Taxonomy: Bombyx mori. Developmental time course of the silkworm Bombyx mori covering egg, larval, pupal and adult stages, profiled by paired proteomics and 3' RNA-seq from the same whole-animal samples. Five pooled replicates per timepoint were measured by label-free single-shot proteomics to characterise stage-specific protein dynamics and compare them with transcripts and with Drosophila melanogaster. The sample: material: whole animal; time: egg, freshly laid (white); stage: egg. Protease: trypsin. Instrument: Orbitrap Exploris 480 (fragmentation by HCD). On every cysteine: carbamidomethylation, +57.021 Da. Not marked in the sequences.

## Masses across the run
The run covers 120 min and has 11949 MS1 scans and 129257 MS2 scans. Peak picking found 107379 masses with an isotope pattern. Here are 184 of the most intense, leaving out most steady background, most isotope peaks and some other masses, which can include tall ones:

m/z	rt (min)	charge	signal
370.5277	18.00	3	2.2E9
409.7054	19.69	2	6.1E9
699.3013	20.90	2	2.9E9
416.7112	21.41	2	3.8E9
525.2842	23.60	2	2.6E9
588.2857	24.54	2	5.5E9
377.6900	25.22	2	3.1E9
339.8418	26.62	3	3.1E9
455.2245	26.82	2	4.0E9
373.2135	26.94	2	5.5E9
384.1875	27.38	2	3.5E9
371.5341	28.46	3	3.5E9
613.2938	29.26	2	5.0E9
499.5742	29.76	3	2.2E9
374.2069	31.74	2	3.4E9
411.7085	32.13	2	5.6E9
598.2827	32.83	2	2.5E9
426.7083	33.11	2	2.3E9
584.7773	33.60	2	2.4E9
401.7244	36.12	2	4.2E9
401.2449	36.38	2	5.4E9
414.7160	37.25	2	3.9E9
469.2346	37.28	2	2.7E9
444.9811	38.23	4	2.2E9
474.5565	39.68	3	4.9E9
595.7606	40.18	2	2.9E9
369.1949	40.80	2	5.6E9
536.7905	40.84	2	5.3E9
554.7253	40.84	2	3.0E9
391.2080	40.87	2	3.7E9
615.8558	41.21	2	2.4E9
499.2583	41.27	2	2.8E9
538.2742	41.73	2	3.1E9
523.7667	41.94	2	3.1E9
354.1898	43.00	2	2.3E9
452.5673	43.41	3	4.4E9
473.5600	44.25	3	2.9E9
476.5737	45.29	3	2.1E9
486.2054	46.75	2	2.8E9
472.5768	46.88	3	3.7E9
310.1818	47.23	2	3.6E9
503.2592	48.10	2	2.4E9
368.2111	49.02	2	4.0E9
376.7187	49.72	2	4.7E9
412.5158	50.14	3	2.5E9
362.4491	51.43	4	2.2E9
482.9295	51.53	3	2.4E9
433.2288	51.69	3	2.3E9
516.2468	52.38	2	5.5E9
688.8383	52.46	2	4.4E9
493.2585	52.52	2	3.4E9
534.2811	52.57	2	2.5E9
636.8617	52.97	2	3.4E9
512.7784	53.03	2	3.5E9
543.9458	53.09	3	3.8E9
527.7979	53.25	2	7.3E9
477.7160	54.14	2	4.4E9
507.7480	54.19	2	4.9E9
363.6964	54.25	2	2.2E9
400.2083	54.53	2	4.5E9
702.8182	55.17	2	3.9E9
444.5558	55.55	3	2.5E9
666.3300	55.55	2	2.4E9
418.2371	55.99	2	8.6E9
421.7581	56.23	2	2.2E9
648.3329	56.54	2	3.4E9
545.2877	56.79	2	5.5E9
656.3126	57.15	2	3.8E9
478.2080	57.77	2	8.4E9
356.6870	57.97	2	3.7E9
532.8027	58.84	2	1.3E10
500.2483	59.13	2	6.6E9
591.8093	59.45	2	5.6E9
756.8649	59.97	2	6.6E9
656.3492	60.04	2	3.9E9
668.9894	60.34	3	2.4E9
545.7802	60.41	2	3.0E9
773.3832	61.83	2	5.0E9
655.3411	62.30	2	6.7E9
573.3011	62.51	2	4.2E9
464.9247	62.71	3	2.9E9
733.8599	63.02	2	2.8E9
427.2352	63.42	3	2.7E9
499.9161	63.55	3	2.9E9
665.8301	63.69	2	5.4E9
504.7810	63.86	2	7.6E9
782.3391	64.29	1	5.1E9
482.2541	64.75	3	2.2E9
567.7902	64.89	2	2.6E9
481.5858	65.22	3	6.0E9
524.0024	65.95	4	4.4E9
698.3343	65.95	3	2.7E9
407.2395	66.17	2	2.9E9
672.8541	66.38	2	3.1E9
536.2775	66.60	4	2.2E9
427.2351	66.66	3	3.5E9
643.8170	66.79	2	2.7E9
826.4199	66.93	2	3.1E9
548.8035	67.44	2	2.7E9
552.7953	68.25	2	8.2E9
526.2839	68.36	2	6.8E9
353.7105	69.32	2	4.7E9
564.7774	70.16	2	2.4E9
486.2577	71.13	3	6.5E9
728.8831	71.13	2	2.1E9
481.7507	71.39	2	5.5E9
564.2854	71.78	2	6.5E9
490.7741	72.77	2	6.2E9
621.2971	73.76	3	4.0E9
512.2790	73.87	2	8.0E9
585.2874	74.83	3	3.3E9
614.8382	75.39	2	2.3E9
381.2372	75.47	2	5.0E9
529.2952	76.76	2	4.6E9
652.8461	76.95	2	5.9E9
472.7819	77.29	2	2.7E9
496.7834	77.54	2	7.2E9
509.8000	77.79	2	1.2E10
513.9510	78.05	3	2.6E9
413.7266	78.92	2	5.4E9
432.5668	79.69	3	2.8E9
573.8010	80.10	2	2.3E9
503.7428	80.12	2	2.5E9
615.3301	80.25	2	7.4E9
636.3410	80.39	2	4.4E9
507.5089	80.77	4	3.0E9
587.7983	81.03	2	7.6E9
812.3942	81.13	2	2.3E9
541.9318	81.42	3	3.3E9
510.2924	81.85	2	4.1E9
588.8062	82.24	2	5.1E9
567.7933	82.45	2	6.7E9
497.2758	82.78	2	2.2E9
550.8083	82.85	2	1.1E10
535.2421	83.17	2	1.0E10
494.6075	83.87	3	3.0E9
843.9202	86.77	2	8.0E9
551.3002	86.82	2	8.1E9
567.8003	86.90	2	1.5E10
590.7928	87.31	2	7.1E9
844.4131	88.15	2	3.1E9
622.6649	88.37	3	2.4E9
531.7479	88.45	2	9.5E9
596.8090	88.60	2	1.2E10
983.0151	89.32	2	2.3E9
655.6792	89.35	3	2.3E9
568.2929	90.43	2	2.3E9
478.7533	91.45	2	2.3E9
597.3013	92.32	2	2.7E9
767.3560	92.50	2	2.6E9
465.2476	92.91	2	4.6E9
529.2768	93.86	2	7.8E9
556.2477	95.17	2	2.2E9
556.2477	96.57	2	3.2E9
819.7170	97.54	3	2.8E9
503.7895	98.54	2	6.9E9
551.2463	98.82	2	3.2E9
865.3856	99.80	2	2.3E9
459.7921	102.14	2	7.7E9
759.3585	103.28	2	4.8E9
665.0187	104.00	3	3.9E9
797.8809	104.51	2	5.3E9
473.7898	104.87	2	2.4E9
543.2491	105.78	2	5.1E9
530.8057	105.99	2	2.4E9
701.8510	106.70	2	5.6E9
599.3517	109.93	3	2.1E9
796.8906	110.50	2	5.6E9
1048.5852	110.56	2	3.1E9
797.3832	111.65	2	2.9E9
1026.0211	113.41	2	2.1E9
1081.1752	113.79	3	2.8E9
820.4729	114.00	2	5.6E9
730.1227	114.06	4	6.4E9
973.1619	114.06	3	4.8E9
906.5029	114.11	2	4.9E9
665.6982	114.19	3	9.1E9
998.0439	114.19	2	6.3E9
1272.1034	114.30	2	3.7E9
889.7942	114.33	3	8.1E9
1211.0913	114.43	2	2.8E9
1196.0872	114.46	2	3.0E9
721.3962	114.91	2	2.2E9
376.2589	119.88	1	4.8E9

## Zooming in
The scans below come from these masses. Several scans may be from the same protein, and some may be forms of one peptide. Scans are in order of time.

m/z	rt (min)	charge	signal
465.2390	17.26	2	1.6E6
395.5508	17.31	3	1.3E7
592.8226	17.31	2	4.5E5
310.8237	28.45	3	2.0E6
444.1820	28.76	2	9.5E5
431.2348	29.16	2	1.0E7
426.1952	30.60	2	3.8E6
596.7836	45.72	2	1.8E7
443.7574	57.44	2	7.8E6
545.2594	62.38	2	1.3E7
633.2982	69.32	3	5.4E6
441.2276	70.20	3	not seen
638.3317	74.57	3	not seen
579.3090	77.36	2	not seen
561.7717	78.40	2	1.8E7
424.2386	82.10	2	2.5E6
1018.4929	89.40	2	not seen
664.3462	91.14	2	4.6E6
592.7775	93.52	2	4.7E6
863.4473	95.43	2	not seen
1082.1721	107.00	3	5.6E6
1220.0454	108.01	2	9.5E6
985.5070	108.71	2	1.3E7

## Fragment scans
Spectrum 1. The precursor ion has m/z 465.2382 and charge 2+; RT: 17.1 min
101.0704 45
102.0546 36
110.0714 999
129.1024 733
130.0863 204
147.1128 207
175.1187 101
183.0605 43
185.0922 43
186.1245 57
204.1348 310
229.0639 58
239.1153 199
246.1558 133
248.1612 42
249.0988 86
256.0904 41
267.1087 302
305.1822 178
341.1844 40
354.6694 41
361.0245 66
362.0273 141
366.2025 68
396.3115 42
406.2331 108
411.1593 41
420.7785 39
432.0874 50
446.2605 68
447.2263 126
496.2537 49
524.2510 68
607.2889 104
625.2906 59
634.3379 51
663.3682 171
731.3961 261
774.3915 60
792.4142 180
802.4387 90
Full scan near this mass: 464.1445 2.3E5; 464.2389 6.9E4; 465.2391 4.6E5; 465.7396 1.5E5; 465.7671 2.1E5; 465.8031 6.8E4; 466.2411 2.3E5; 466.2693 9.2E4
Ranking:
1. HEGSLTTGK - 0.99
Protein: Farnesoic acid O-methyl transferase domain-containing protein (A0A8R2ALF6)
Fragment assignments: 102.0546 = imm(E), 110.0714 = imm(H), 129.1024 = y1-H2O, 130.0863 = y1-NH3, 147.1128 = y1, 186.1245 = y2-H2O, 204.1348 = y2, 239.1153 = a2, 249.0988 = b2-H2O, 267.1087 = b2, 305.1822 = y3, 354.6694 = b7-H2O++, 406.2331 = y4, 411.1593 = b4, 496.2537 = a5, 524.2510 = b5, 607.2889 = b6-H2O, 625.2906 = b6, 663.3682 = y7, 774.3915 = y8-H2O, 792.4142 = y8

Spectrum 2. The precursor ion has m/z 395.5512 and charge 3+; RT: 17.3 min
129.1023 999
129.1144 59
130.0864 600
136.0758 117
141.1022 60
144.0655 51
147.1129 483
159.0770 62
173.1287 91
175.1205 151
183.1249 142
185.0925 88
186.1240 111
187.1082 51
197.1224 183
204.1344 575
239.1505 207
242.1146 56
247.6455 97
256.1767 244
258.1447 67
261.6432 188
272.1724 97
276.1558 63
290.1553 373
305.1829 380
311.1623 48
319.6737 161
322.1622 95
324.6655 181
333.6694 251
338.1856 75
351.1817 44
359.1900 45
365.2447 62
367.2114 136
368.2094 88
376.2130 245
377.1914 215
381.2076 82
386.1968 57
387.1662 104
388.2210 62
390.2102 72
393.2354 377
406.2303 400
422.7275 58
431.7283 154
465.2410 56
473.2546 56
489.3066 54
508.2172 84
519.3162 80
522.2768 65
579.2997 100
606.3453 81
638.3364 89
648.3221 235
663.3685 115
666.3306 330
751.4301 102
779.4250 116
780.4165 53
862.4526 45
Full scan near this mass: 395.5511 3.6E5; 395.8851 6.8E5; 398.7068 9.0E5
Against scan 1, this peptide measures about 255.17 Da heavier. Recurring here: scan 1's y1, y2, y3, y4 and y7. Shifted by that mass: scan 1's b2 to 522.2768 (b4 here), b4 to 666.3306 (b6 here), b5 to 779.4250 (b7 here).
Ranking:
1. VRHEGSLTTGK - 0.99
Protein: Farnesoic acid O-methyl transferase domain-containing protein (A0A8R2ALF6)
Fragment assignments: 129.1023 = y1-H2O, 129.1144 = imm(R), 130.0864 = y1-NH3, 147.1129 = y1, 159.0770 = int. TG, 186.1240 = y2-H2O, 187.1082 = y2-NH3, 197.1224 = b3++, 204.1344 = y2, 239.1505 = b2-NH3, 256.1767 = b2, 258.1447 = int. GSL, 261.6432 = b4++, 290.1553 = b5++, 305.1829 = y3, 324.6655 = b6-H2O++, 333.6694 = b6++, 359.1900 = int. GSLT, 365.2447 = a3, 376.2130 = b3-NH3, 381.2076 = b7-H2O++, 388.2210 = y4-H2O, 390.2102 = b7++, 393.2354 = b3, 406.2303 = y4, 431.7283 = b8-H2O++, 465.2410 = y9++, 519.3162 = y5, 522.2768 = b4, 579.2997 = b5, 606.3453 = y6, 638.3364 = a6, 648.3221 = b6-H2O, 663.3685 = y7, 666.3306 = b6, 779.4250 = b7, 862.4526 = b8-H2O

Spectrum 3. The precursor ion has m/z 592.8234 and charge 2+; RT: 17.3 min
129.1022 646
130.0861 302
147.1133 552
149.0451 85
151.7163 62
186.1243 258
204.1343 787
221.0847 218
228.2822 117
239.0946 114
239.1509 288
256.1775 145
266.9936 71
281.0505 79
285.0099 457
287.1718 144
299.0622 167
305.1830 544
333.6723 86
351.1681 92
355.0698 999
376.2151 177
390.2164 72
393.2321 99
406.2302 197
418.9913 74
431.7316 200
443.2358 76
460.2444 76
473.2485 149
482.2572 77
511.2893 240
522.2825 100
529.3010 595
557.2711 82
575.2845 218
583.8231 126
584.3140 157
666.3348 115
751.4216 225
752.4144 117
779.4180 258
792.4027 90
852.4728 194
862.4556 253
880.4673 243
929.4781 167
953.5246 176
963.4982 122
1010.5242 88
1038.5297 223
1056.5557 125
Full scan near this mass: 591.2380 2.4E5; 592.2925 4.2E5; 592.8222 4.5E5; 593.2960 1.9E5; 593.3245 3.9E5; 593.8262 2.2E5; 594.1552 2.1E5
The same neutral mass as scan 2, in a different charge state and at about the same time. The peaks in common include scan 2's b6, b6++, b7, b7++, y1, y2, y3 and y4.
Ranking:
1. VRHEGSLTTGK - 0.99
Protein: Farnesoic acid O-methyl transferase domain-containing protein (A0A8R2ALF6)
Fragment assignments: 129.1022 = y1-H2O, 130.0861 = y1-NH3, 147.1133 = y1, 186.1243 = y2-H2O, 204.1343 = y2, 239.1509 = b2-NH3, 256.1775 = b2, 287.1718 = y3-H2O, 305.1830 = y3, 333.6723 = b6++, 376.2151 = b3-NH3, 390.2164 = b7++, 393.2321 = b3, 406.2302 = y4, 431.7316 = b8-H2O++, 482.2572 = b9-H2O++, 522.2825 = b4, 583.8231 = p-H2O++, 584.3140 = p-NH3++, 666.3348 = b6, 751.4216 = a7, 779.4180 = b7, 792.4027 = y8, 852.4728 = a8, 862.4556 = b8-H2O, 880.4673 = b8, 929.4781 = y9, 963.4982 = b9-H2O, 1038.5297 = b10

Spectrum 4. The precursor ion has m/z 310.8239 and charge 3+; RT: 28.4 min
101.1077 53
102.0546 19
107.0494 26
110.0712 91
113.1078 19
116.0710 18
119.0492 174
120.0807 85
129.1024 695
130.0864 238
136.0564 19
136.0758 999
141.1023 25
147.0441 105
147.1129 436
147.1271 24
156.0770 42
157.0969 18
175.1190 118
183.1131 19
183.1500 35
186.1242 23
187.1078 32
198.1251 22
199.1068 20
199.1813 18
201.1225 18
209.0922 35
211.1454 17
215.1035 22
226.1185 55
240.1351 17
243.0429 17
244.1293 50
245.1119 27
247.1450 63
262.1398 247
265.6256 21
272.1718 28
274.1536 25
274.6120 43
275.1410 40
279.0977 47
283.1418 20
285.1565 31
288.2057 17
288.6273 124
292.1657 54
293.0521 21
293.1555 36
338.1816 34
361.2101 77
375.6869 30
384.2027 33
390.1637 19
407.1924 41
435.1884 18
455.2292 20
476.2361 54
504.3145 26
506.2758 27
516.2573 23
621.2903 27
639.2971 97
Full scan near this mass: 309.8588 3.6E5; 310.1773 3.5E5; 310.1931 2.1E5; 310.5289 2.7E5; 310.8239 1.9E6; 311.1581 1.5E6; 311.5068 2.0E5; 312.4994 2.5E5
Ranking:
1. YKYDVDK - 0.99
Protein: Neutral ceramidase (A0A8R2HNY3)
Fragment assignments: 101.1077 = imm(K), 129.1024 = y1-H2O, 130.0864 = y1-NH3, 136.0758 = imm(Y), 147.1129 = y1, 187.1078 = int. DV-CO, 215.1035 = int. DV, 244.1293 = y2-H2O, 245.1119 = y2-NH3, 262.1398 = y2, 274.1536 = b2-H2O, 275.1410 = b2-NH3, 279.0977 = int. YD, 292.1657 = b2, 361.2101 = y3, 375.6869 = y6-NH3++, 384.2027 = y6++, 407.1924 = int. KYD, 455.2292 = b3, 476.2361 = y4, 621.2903 = y5-H2O, 639.2971 = y5

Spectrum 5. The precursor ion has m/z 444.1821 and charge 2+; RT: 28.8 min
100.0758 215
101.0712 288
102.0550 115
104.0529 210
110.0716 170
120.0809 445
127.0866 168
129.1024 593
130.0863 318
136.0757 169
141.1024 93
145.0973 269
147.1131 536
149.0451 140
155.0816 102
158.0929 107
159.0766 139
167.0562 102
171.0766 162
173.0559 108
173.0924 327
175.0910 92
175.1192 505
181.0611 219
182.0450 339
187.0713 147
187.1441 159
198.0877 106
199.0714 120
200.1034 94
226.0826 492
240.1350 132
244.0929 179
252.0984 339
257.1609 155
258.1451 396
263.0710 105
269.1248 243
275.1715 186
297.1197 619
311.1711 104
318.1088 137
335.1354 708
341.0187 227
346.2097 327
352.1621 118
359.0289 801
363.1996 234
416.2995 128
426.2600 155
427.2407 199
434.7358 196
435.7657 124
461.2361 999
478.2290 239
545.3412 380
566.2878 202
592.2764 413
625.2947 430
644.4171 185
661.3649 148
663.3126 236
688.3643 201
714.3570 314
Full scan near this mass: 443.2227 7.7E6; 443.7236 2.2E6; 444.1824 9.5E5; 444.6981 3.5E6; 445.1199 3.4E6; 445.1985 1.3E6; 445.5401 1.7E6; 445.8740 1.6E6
Ranking:
1. DM(+15.99)FDSTR - 0.90
Protein: Neutral ceramidase (A0A8R2HNY3)
Fragment assignments: 104.0529 = imm(M), 120.0809 = imm(F), 158.0929 = y1-NH3, 175.1192 = y1, 199.0714 = b2-CH4SO, 263.0710 = b2, 363.1996 = y3, 478.2290 = y4, 625.2947 = y5

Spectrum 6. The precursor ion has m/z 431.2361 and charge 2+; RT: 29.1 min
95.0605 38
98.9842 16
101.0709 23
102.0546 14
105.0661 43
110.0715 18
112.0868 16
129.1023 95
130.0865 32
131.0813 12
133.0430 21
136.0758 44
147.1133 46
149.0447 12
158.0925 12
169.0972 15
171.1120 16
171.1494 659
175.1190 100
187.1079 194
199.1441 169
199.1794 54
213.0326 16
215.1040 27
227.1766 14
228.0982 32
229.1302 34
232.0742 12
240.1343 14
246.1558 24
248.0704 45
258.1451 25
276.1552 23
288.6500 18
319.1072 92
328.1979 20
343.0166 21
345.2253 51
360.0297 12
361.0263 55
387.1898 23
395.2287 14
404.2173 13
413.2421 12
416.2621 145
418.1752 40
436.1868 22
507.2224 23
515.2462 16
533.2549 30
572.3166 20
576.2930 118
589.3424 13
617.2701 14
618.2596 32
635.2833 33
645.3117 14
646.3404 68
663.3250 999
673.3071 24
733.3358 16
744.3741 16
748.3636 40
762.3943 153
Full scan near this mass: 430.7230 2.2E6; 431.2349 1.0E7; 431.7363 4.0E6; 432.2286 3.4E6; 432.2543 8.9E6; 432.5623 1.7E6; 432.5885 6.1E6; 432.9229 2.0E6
Ranking:
1. VVSCAVAR - 0.99
Protein: Neutral ceramidase (A0A8R2HNY3)
Fragment assignments: 112.0868 = imm(R-NH3), 133.0430 = imm(C(cam)), 158.0925 = y1-NH3, 169.0972 = int. VS-H2O, 171.1120 = int. AV, 171.1494 = a2, 175.1190 = y1, 187.1079 = int. VS, 199.1441 = b2, 229.1302 = y2-NH3, 232.0742 = int. CA, 246.1558 = y2, 248.0704 = int. SC, 288.6500 = y5++, 319.1072 = int. SCA, 328.1979 = y3-NH3, 345.2253 = y3, 416.2621 = y4, 418.1752 = int. VSCA, 576.2930 = y5, 645.3117 = y6-H2O, 663.3250 = y6, 762.3943 = y7

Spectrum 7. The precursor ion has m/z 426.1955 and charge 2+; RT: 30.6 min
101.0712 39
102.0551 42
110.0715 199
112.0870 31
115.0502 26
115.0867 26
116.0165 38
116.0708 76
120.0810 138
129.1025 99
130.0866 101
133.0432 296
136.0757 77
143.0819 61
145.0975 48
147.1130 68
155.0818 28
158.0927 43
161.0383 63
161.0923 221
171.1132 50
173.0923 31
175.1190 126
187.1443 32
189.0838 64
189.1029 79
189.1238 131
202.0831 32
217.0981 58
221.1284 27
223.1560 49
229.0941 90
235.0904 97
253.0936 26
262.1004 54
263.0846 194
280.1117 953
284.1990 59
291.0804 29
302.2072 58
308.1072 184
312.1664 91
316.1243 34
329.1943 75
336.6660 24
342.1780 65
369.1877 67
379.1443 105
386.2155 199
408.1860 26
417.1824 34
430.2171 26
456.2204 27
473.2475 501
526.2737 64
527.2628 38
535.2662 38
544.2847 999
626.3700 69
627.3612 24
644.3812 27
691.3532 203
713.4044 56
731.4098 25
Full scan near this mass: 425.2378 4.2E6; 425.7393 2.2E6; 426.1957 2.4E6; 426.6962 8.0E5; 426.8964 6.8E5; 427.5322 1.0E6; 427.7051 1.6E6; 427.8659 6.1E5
Ranking:
1. CFASGPGR - 0.99
Protein: Neutral ceramidase (A0A8R2HNY3)
Fragment assignments: 112.0870 = imm(R-NH3), 120.0810 = imm(F), 133.0432 = a1, 155.0818 = int. GP, 158.0927 = y1-NH3, 175.1190 = y1, 280.1117 = a2, 308.1072 = b2, 312.1664 = y3-NH3, 329.1943 = y3, 369.1877 = y4-NH3, 379.1443 = b3, 386.2155 = y4, 456.2204 = y5-NH3, 473.2475 = y5, 526.2737 = y6-H2O, 527.2628 = y6-NH3, 544.2847 = y6, 691.3532 = y7

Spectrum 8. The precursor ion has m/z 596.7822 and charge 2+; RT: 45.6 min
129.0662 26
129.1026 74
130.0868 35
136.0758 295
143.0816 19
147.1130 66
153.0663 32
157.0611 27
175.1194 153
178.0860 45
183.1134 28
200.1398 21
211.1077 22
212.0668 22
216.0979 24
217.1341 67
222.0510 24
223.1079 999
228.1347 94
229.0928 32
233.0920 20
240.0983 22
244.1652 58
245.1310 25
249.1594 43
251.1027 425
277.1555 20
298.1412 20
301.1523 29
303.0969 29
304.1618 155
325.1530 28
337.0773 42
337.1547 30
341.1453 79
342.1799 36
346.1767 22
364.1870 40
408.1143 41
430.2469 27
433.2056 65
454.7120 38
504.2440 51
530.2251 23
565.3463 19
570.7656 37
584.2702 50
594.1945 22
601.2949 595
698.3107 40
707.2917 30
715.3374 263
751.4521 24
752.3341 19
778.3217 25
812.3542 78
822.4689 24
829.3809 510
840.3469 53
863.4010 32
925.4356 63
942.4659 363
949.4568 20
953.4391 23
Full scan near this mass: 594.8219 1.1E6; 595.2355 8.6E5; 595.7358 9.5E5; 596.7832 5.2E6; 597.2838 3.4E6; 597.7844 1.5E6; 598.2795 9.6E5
Ranking:
1. SYLNNPAEER - 0.99
Protein: Neutral ceramidase (A0A8R2HNY3)
Fragment assignments: 136.0758 = imm(Y), 175.1194 = y1, 200.1398 = int. LN-CO, 223.1079 = a2, 228.1347 = int. LN, 229.0928 = int. NN, 233.0920 = b2-H2O, 249.1594 = int. YL-CO, 251.1027 = b2, 277.1555 = int. YL, 298.1412 = int. PAE, 301.1523 = y5++, 304.1618 = y2, 342.1799 = int. LNN, 346.1767 = b3-H2O, 364.1870 = b3, 433.2056 = y3, 504.2440 = y4, 584.2702 = y5-NH3, 601.2949 = y5, 698.3107 = y6-NH3, 715.3374 = y6, 812.3542 = y7-NH3, 829.3809 = y7, 925.4356 = y8-NH3, 942.4659 = y8

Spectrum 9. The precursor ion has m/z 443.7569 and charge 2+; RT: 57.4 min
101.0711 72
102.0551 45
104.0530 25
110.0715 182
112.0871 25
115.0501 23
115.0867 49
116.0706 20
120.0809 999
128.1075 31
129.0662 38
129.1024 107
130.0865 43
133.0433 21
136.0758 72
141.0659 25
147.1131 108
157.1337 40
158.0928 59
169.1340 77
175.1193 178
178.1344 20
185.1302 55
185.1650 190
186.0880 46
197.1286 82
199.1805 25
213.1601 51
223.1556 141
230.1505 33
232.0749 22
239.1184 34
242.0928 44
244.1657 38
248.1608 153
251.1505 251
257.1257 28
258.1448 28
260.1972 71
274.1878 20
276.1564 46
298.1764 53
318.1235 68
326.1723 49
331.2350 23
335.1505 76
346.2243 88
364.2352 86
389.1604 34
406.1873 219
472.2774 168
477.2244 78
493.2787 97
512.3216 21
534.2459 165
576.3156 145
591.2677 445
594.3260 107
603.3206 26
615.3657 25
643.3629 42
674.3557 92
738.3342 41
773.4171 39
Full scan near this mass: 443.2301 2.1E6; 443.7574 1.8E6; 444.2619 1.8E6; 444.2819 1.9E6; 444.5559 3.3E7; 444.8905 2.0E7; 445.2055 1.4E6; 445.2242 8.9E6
Ranking:
1. LVAMPVEK - 0.90
Protein: Carboxylic ester hydrolase (JHE, Q8WSJ5)
Fragment assignments: 102.0551 = imm(E), 104.0530 = imm(M), 129.1024 = y1-H2O, 130.0865 = y1-NH3, 147.1131 = y1, 185.1650 = a2, 213.1601 = b2, 258.1448 = y2-H2O, 276.1564 = y2, 472.2774 = y4, 603.3206 = y5, 674.3557 = y6, 773.4171 = y7
Probable co-eluting peptide: HLIETFGGAACR (3+), giving 175.1193 = y1, 251.1505 = b2, 335.1505 = y2, 364.2352 = b3, 406.1873 = y3, 477.2244 = y4, 493.2787 = b4, 534.2459 = y5, 591.2677 = y6, 594.3260 = b5, 738.3342 = y7

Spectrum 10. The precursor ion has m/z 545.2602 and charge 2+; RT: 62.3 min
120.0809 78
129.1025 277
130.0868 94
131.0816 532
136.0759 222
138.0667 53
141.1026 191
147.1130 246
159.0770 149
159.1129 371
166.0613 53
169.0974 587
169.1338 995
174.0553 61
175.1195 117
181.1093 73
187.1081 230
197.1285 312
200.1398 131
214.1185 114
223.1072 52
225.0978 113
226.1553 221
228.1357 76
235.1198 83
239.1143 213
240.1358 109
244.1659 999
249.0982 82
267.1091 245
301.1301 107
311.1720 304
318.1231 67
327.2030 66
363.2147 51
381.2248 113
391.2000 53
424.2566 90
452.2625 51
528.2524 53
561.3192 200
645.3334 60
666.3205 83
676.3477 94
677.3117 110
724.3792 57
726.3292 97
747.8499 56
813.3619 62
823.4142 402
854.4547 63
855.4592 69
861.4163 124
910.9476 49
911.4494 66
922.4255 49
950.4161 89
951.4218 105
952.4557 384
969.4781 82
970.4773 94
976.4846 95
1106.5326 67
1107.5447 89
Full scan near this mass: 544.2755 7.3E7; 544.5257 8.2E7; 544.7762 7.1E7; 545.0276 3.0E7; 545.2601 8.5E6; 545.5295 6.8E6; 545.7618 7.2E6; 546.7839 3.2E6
Ranking:
1. HEFDLICR - 0.99
Protein: Serine/threonine-protein phosphatase (733020, Q1HPL5)
Fragment assignments: 120.0809 = imm(F), 175.1195 = y1, 239.1143 = a2, 249.0982 = b2-H2O, 267.1091 = b2, 318.1231 = y2-NH3, 561.3192 = y4, 676.3477 = y5, 823.4142 = y6, 952.4557 = y7

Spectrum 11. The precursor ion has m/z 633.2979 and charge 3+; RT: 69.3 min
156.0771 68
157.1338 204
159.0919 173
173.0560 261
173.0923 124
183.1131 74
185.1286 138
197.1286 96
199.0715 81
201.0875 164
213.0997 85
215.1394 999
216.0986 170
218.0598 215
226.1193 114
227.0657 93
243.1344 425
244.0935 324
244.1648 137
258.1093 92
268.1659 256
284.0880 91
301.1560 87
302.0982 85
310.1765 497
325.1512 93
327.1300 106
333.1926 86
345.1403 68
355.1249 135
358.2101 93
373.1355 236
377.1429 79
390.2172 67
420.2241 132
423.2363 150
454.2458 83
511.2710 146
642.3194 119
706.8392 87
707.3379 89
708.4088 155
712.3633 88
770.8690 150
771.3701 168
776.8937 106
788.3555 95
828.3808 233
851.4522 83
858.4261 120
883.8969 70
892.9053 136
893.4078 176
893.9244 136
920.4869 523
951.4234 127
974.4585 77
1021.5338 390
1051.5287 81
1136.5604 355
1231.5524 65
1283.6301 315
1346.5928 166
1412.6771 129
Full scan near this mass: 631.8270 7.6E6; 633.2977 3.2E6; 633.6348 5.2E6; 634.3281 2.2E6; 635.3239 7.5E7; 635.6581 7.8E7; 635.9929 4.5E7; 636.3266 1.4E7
Ranking:
1. IEDGAEFDTPDRLEYK - 0.99
Protein: Farnesoic acid O-methyl transferase domain-containing protein (A0A8R2ALF6)
Fragment assignments: 173.0560 = int. DG, 173.0923 = int. AE-CO, 201.0875 = int. AE, 215.1394 = a2, 243.1344 = b2, 244.0935 = int. DGA, 258.1093 = int. GAE, 284.0880 = int. EDG-H2O, 302.0982 = int. EDG, 310.1765 = y2, 373.1355 = int. EDGA, 511.2710 = y8++, 642.3194 = y10++, 706.8392 = y11++, 707.3379 = y11++ isotope, 708.4088 = y5, 770.8690 = y13++, 771.3701 = y13++ isotope, 828.3808 = y14++, 883.8969 = y15-H2O++, 892.9053 = y15++, 893.4078 = y15++ isotope, 920.4869 = y7, 1021.5338 = y8, 1136.5604 = y9, 1283.6301 = y10, 1346.5928 = b12, 1412.6771 = y11

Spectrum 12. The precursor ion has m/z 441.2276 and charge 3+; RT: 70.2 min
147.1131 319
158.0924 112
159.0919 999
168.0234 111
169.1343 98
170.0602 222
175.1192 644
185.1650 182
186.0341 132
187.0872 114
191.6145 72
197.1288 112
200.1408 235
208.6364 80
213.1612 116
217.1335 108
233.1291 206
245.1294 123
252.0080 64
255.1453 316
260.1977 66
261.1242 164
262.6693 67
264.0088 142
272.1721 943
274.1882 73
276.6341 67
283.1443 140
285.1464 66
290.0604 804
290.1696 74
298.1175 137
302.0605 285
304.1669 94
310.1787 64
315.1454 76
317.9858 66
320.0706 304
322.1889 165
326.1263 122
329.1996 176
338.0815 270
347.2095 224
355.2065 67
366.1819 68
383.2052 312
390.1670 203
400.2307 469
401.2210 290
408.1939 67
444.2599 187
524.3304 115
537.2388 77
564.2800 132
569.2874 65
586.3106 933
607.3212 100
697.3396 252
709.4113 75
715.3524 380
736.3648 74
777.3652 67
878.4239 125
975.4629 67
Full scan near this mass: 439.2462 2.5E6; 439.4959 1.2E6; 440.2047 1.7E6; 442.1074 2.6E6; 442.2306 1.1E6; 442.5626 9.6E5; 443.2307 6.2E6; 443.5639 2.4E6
Ranking:
1. AKFPYEWQPR - 0.99
Protein: Neutral ceramidase (A0A8R2HNY3)
Fragment assignments: 158.0924 = y1-NH3, 159.0919 = imm(W), 175.1192 = y1, 200.1408 = b2, 217.1335 = int. FP-CO, 233.1291 = int. PY-CO, 245.1294 = int. FP, 255.1453 = y2-NH3, 261.1242 = int. PY, 272.1721 = y2, 285.1464 = y4-NH3++, 304.1669 = b5++, 315.1454 = int. WQ, 329.1996 = b3-H2O, 347.2095 = b3, 383.2052 = y3-NH3, 390.1670 = int. PYE, 400.2307 = y3, 408.1939 = int. FPY, 444.2599 = b4, 537.2388 = int. FPYE, 569.2874 = y4-NH3, 586.3106 = y4, 607.3212 = b5, 697.3396 = y5-H2O, 715.3524 = y5, 736.3648 = b6, 878.4239 = y6, 975.4629 = y7

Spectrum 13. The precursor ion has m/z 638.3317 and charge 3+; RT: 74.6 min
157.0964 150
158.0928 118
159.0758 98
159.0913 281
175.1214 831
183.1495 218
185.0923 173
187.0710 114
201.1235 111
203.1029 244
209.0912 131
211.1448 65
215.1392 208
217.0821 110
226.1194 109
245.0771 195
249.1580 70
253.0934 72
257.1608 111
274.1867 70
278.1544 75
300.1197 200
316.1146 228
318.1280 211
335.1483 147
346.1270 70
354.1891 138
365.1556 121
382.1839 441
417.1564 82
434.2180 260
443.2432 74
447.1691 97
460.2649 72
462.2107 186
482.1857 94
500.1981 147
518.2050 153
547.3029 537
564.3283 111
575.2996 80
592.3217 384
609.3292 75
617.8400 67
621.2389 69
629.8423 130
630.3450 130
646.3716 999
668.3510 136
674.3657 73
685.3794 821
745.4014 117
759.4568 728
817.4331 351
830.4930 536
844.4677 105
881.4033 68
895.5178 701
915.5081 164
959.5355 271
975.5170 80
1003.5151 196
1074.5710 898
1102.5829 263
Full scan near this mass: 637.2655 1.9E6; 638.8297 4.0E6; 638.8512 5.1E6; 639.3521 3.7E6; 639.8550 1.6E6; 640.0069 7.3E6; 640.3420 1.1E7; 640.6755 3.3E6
Ranking:
1. QPGEDITGTVAVAHQYVK - 0.90
Protein: Neutral ceramidase (A0A8R2HNY3)
Fragment assignments: 209.0912 = b2-NH3, 226.1194 = b2, 674.3657 = y5, 685.3794 = y13-NH3++, 745.4014 = y6, 844.4677 = y7, 881.4033 = b9-H2O, 915.5081 = y8
Probable co-eluting peptide: TTDEAIVLVCR (2+), giving 175.1214 = y1, 203.1029 = b2, 318.1280 = b3, 335.1483 = y2, 434.2180 = y3, 547.3029 = y4, 646.3716 = y5, 759.4568 = y6, 830.4930 = y7, 959.5355 = y8, 1074.5710 = y9

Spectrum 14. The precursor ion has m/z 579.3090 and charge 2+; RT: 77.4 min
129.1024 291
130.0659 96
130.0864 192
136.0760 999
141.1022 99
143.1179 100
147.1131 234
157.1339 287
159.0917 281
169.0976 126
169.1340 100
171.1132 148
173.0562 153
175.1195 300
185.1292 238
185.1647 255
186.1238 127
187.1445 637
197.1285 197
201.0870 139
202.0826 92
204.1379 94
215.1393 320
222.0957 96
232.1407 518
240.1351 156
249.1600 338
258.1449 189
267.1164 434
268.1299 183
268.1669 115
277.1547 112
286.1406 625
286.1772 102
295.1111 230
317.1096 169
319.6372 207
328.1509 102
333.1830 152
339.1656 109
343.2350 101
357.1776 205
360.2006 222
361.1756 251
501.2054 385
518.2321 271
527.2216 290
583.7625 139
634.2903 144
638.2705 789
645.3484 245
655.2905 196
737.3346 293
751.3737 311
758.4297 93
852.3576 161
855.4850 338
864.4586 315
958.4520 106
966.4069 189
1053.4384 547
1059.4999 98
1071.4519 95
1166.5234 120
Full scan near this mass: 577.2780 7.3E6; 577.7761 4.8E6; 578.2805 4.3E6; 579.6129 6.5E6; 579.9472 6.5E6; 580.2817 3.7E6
Ranking:
1. TSNPLWNAVR - 0.90
Protein: Neutral ceramidase (A0A8R2HNY3)
Fragment assignments: 159.0917 = imm(W), 175.1195 = y1, 645.3484 = y5, 758.4297 = y6, 855.4850 = y7

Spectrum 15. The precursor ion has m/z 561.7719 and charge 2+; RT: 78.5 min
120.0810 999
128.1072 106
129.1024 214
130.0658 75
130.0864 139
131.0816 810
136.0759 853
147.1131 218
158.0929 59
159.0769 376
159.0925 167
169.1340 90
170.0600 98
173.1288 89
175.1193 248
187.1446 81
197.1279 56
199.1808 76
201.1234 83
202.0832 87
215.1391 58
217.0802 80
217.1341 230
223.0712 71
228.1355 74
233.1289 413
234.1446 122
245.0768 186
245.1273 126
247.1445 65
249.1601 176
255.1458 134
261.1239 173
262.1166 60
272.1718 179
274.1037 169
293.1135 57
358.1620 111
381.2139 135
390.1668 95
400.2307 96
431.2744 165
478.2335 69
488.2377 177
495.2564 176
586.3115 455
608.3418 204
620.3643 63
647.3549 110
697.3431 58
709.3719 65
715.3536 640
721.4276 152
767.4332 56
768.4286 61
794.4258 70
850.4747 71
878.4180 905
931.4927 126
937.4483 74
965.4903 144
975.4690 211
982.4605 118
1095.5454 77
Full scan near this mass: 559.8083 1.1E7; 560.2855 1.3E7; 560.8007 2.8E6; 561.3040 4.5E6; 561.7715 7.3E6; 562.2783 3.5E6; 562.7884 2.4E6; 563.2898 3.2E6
Relative to scan 12, this peptide measures about 199.13 Da lighter. Recurring here: scan 12's y1, y2, y3, y4, y5, y6 and y7. Shifted by that mass: scan 12's b4 to 245.1273 (b2 here).
Ranking:
1. FPYEWQPR - 0.99
Protein: Neutral ceramidase (A0A8R2HNY3)
Fragment assignments: 120.0810 = imm(F), 136.0759 = imm(Y), 158.0929 = y1-NH3, 159.0925 = imm(W), 175.1193 = y1, 217.1341 = a2, 233.1289 = int. PY-CO, 245.1273 = b2, 255.1458 = y2-NH3, 261.1239 = int. PY, 272.1718 = y2, 293.1135 = int. YE, 390.1668 = int. PYE, 400.2307 = y3, 488.2377 = y7++, 586.3115 = y4, 697.3431 = y5-H2O, 715.3536 = y5, 878.4180 = y6, 975.4690 = y7
Probable co-eluting peptide: SADELLNFSK (2+), giving 147.1131 = y1, 159.0769 = b2, 234.1446 = y2, 274.1037 = b3, 381.2139 = y3, 495.2564 = y4, 608.3418 = y5, 721.4276 = y6, 965.4903 = y8

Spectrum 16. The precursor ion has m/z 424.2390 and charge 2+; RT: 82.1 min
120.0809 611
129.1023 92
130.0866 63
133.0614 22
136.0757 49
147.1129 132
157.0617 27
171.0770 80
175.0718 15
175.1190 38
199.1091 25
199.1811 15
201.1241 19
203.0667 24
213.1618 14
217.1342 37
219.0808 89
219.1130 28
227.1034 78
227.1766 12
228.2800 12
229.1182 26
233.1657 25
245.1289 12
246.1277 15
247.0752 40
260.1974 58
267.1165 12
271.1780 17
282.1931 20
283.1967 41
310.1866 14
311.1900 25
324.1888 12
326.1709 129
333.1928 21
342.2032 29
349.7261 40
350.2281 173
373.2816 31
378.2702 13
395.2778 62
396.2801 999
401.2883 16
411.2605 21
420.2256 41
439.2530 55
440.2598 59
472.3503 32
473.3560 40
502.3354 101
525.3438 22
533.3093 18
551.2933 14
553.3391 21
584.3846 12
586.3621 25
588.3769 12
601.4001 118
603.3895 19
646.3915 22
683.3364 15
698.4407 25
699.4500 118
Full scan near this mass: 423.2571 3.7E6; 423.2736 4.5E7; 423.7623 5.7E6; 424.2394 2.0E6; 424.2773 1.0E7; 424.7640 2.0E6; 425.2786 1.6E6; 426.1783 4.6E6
Ranking:
1. DMVTLLR - 0.90
Protein: Carboxylic ester hydrolase (JHE, Q8WSJ5)
Fragment assignments: 175.1190 = y1, 219.0808 = a2, 247.0752 = b2, 271.1780 = y2-NH3, 401.2883 = y3, 502.3354 = y4, 601.4001 = y5

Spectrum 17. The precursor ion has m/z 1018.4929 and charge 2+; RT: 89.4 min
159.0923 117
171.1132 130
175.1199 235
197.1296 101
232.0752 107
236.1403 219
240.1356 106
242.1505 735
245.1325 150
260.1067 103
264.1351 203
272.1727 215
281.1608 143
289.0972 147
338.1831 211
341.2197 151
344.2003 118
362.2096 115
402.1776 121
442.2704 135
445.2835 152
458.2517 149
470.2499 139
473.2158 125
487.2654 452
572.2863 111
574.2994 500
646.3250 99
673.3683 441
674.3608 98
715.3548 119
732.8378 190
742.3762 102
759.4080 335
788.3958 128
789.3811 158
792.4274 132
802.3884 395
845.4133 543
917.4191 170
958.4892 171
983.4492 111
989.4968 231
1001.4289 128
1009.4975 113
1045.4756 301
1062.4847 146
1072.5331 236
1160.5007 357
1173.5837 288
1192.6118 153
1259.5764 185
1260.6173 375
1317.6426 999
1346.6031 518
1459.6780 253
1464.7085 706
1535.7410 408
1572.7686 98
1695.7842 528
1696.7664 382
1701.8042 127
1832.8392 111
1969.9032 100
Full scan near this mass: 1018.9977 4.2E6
Ranking:
1. GAIVCAFGSTNLGDVSPNTR - 0.99
Protein: Neutral ceramidase (A0A8R2HNY3)
Fragment assignments: 171.1132 = int. LG, 175.1199 = y1, 232.0752 = int. CA, 242.1505 = b3, 260.1067 = int. VC, 341.2197 = b4, 487.2654 = y4, 572.2863 = b6, 574.2994 = y5, 673.3683 = y6, 788.3958 = y7, 845.4133 = y8, 958.4892 = y9, 1009.4975 = p-H2O++, 1072.5331 = y10, 1173.5837 = y11, 1260.6173 = y12, 1317.6426 = y13, 1346.6031 = b14-NH3, 1464.7085 = y14, 1535.7410 = y15, 1695.7842 = y16

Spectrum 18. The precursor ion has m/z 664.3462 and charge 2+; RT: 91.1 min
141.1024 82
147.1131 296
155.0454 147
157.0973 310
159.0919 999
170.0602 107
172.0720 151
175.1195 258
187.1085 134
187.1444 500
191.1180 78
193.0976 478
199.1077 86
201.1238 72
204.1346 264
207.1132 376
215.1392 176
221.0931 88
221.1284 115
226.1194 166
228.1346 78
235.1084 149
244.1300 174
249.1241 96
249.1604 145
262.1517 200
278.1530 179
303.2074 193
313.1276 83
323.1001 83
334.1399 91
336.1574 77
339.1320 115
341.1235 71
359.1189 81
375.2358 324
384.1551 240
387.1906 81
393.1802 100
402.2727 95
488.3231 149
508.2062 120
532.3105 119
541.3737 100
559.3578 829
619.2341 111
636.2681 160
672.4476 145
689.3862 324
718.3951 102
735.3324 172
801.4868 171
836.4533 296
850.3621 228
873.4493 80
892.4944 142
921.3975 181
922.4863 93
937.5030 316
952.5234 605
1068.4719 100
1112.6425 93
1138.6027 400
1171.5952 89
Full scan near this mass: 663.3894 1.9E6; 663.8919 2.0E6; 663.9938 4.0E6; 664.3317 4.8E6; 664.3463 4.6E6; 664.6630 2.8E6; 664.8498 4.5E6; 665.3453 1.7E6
Ranking:
1. GVSFTFGTEVVGK - 0.99
Protein: Serine/threonine-protein phosphatase (733020, Q1HPL5)
Fragment assignments: 147.1131 = y1, 157.0973 = b2, 187.1085 = y2-NH3, 204.1346 = y2, 226.1194 = b3-H2O, 244.1300 = b3, 303.2074 = y3, 336.1574 = int. SFT, 387.1906 = int. GTEV, 402.2727 = y4, 689.3862 = y7, 836.4533 = y8, 937.5030 = y9, 1171.5952 = y11
Probable co-eluting peptide: GYYIKPTVFADVQDDMK (3+), giving 221.0931 = b2, 278.1530 = y2, 384.1551 = b3, 393.1802 = y3, 508.2062 = y4, 636.2681 = y5, 735.3324 = y6, 850.3621 = y7, 921.3975 = y8, 1068.4719 = y9

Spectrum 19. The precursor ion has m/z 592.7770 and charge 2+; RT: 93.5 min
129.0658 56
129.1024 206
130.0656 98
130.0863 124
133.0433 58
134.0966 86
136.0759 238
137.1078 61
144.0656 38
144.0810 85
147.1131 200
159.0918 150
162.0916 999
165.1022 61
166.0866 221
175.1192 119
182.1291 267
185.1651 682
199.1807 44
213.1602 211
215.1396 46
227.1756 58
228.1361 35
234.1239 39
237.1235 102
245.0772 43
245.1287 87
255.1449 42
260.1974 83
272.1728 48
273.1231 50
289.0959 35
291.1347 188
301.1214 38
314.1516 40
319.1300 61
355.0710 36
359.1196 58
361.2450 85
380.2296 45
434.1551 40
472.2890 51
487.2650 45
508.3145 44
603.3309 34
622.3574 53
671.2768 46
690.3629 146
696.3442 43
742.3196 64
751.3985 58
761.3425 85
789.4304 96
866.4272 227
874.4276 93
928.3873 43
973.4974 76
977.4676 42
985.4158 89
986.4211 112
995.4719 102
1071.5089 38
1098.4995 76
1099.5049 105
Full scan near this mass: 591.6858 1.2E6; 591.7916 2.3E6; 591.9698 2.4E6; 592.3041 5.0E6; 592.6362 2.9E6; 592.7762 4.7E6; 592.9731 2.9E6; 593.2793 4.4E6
Ranking: no confident match

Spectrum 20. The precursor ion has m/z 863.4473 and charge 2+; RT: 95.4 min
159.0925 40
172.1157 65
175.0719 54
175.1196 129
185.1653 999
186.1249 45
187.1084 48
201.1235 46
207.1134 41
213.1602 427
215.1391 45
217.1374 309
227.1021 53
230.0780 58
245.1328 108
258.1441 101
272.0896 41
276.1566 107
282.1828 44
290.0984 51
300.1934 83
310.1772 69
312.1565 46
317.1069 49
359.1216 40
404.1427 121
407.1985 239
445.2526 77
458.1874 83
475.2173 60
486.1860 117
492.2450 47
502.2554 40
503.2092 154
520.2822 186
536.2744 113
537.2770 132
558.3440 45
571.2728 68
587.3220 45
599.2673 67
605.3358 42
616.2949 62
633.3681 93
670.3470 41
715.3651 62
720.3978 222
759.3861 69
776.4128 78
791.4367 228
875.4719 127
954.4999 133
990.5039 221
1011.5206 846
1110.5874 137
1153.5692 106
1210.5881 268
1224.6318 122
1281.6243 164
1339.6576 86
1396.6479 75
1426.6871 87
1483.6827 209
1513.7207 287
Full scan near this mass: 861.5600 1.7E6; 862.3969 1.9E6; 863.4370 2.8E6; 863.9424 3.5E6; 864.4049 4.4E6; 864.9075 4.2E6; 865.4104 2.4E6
Ranking:
1. LVSSDNVGYASLLMEK - 0.90
Protein: Neutral ceramidase (A0A8R2HNY3)
Fragment assignments: 175.0719 = int. SS, 185.1653 = a2, 187.1084 = int. VS, 201.1235 = int. SL, 213.1602 = b2, 217.1374 = int. LM-CO, 230.0780 = int. DN, 245.1328 = int. LM, 258.1441 = y2-H2O, 272.0896 = int. SSD-H2O, 276.1566 = y2, 282.1828 = b3-H2O, 290.0984 = int. SSD, 300.1934 = b3, 404.1427 = int. SSDN, 407.1985 = y3, 445.2526 = int. SLLM, 502.2554 = b5, 520.2822 = y4, 599.2673 = b6-NH3, 616.2949 = b6, 633.3681 = y5, 715.3651 = b7, 720.3978 = y6, 791.4367 = y7, 954.4999 = y8, 1011.5206 = y9, 1110.5874 = y10, 1224.6318 = y11, 1339.6576 = y12, 1426.6871 = y13, 1513.7207 = y14

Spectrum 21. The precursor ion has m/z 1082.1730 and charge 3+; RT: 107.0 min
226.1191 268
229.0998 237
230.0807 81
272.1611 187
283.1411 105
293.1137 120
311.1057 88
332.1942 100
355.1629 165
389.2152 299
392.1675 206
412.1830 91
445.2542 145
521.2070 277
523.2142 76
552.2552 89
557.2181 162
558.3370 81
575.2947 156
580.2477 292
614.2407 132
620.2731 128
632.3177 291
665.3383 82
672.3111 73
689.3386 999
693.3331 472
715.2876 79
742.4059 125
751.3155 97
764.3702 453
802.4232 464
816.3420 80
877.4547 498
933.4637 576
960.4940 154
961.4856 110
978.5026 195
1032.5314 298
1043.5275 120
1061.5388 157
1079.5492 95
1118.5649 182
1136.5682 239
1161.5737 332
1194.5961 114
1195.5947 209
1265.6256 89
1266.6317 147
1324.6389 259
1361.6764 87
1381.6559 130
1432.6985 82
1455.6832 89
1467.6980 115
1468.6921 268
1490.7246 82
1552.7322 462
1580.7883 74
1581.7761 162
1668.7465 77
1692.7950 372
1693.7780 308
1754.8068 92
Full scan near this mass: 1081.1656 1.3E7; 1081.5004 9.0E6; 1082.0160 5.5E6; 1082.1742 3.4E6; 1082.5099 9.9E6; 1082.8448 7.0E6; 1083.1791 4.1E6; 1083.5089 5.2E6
Ranking:
1. AANDAHIALTTGPQESDPMYEVMIGGWGNAK - 0.99
Protein: Farnesoic acid O-methyl transferase domain-containing protein (A0A8R2ALF6)
Fragment assignments: 226.1191 = int. PQ, 229.0998 = int. PM, 283.1411 = int. GPQ, 293.1137 = int. YE, 332.1942 = y3, 355.1629 = int. PQE, 389.2152 = y4, 392.1675 = int. PMY, 412.1830 = int. GPQE, 521.2070 = int. PMYE, 552.2552 = a6, 557.2181 = int. PQESD, 575.2947 = y5, 580.2477 = b6, 620.2731 = int. PMYEV, 632.3177 = y6, 665.3383 = a7, 672.3111 = y7-NH3, 689.3386 = y7, 693.3331 = b7, 751.3155 = int. PMYEVM, 764.3702 = b8, 802.4232 = y8, 877.4547 = b9, 933.4637 = y9, 960.4940 = b10-H2O, 978.5026 = b10, 1032.5314 = y10, 1061.5388 = b11-H2O, 1079.5492 = b11, 1118.5649 = b12-H2O, 1136.5682 = b12, 1161.5737 = y11, 1324.6389 = y12, 1361.6764 = b14, 1455.6832 = y13, 1490.7246 = b15, 1552.7322 = y14, 1692.7950 = b17, 1754.8068 = y16

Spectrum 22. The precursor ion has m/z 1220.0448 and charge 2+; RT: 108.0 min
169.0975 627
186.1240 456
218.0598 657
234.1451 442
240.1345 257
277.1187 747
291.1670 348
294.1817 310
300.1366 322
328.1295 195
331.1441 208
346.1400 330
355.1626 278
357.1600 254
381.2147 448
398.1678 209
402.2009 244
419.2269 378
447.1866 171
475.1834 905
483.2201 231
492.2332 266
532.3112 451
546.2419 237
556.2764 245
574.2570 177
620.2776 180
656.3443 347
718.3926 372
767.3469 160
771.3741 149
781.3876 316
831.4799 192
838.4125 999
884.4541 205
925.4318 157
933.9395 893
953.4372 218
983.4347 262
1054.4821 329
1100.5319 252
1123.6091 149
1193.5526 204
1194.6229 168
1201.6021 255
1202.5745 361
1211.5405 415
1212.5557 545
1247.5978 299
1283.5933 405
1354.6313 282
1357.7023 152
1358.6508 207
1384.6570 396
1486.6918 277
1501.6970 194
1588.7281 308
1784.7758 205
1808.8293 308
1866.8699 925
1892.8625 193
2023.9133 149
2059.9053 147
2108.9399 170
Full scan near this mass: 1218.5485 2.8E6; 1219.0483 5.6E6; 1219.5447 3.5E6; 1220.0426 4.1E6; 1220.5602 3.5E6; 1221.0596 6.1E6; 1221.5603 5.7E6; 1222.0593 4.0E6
Ranking:
1. GCLPAMGYSFAAGTTDGPGAFDFK as its M+1 isotope - 0.99
Protein: Neutral ceramidase (A0A8R2HNY3)
Fragment assignments: 218.0598 = b2, 294.1817 = y2, 300.1366 = int. PAM, 331.1441 = b3, 357.1600 = int. PAMG, 556.2764 = y4, 781.3876 = y7, 838.4125 = y8, 953.4372 = y9, 1054.4821 = y10, 1212.5557 = y12, 1283.5933 = y13, 1354.6313 = y14, 1501.6970 = y15, 1588.7281 = y16, 1808.8293 = y18

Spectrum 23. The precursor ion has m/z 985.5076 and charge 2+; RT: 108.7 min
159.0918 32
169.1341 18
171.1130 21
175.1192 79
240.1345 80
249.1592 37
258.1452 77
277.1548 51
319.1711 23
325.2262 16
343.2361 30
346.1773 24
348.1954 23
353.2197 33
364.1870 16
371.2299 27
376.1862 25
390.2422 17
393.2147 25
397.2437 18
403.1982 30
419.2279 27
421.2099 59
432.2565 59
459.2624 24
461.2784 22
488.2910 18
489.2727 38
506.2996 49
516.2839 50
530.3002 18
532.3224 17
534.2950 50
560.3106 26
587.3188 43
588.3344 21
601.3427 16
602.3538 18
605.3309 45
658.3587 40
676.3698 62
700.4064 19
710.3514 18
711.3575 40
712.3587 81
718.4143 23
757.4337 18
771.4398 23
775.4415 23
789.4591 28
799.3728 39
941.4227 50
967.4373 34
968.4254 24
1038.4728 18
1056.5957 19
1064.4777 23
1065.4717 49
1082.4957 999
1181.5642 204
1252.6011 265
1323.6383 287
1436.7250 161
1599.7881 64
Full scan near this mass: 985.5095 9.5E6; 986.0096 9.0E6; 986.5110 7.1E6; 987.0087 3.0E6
Ranking:
1. IGSLYLAAVPGEFTTMSGR - 0.99
Protein: Neutral ceramidase (A0A8R2HNY3)
Fragment assignments: 171.1130 = b2, 175.1192 = y1, 240.1345 = b3-H2O, 249.1592 = int. LY-CO, 258.1452 = b3, 277.1548 = int. LY, 319.1711 = y3, 343.2361 = a4, 346.1773 = int. SLY-H2O, 348.1954 = int. YLA, 353.2197 = b4-H2O, 364.1870 = int. SLY, 371.2299 = b4, 390.2422 = int. LYL, 419.2279 = int. YLAA, 421.2099 = int. GSLY, 461.2784 = int. LYLA, 506.2996 = a5, 516.2839 = b5-H2O, 534.2950 = b5, 700.4064 = b7-H2O, 710.3514 = y14-NH3++, 718.4143 = b7, 771.4398 = b8-H2O, 789.4591 = b8, 799.3728 = y7, 967.4373 = y9-H2O, 1064.4777 = y10-H2O, 1065.4717 = y10-NH3, 1082.4957 = y10, 1181.5642 = y11, 1252.6011 = y12, 1323.6383 = y13, 1436.7250 = y14, 1599.7881 = y15

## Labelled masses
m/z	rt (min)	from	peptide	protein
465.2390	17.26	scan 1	HEGSLTTGK	Farnesoic acid O-methyl transferase domain-containing protein (A0A8R2ALF6)
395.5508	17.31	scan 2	VRHEGSLTTGK	Farnesoic acid O-methyl transferase domain-containing protein (A0A8R2ALF6)
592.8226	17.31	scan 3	VRHEGSLTTGK	Farnesoic acid O-methyl transferase domain-containing protein (A0A8R2ALF6)
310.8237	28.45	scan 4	YKYDVDK	Neutral ceramidase (A0A8R2HNY3)
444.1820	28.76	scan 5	DM(+15.99)FDSTR	Neutral ceramidase (A0A8R2HNY3)
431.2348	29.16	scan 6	VVSCAVAR	Neutral ceramidase (A0A8R2HNY3)
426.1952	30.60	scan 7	CFASGPGR	Neutral ceramidase (A0A8R2HNY3)
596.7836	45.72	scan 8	SYLNNPAEER	Neutral ceramidase (A0A8R2HNY3)
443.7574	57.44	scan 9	LVAMPVEK	JHE
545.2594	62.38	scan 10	HEFDLICR	Serine/threonine-protein phosphatase (Q1HPL5)
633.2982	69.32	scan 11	IEDGAEFDTPDRLEYK	Farnesoic acid O-methyl transferase domain-containing protein (A0A8R2ALF6)
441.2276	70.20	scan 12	AKFPYEWQPR	Neutral ceramidase (A0A8R2HNY3)
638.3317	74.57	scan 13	QPGEDITGTVAVAHQYVK	Neutral ceramidase (A0A8R2HNY3)
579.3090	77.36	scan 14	TSNPLWNAVR	Neutral ceramidase (A0A8R2HNY3)
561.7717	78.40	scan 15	FPYEWQPR	Neutral ceramidase (A0A8R2HNY3)
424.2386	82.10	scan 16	DMVTLLR	JHE
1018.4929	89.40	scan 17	GAIVCAFGSTNLGDVSPNTR	Neutral ceramidase (A0A8R2HNY3)
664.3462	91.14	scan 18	GVSFTFGTEVVGK	Serine/threonine-protein phosphatase (Q1HPL5)
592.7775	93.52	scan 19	no label	-
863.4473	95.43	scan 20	LVSSDNVGYASLLMEK	Neutral ceramidase (A0A8R2HNY3)
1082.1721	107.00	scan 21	AANDAHIALTTGPQESDPMYEVMIGGWGNAK	Farnesoic acid O-methyl transferase domain-containing protein (A0A8R2ALF6)
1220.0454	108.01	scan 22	GCLPAMGYSFAAGTTDGPGAFDFK as its M+1 isotope	Neutral ceramidase (A0A8R2HNY3)
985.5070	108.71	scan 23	IGSLYLAAVPGEFTTMSGR	Neutral ceramidase (A0A8R2HNY3)

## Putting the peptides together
- Scans 1, 2, 3, 11 and 21: 4 peptides of Farnesoic acid O-methyl transferase domain-containing protein (A0A8R2ALF6). These scans cover residues 31-61, 138-153 and 421-431 of its 458 residues.
- Scans 4, 5, 6, 7, 8, 12, 13, 14, 15, 17, 20, 22 and 23: 13 peptides of Neutral ceramidase (A0A8R2HNY3). These scans cover residues 183-192, 195-201, 235-250, 262-281, 305-319, 335-352, 376-399, 404-413 and 439-475 of its 698 residues.
- Scans 9 and 16: 2 peptides of Carboxylic ester hydrolase (JHE, Q8WSJ5). These scans cover residues 200-206 and 294-301 of its 570 residues.
- Scans 10 and 18: 2 peptides of Serine/threonine-protein phosphatase (733020, Q1HPL5). These scans cover residues 224-236 and 241-248 of its 328 residues.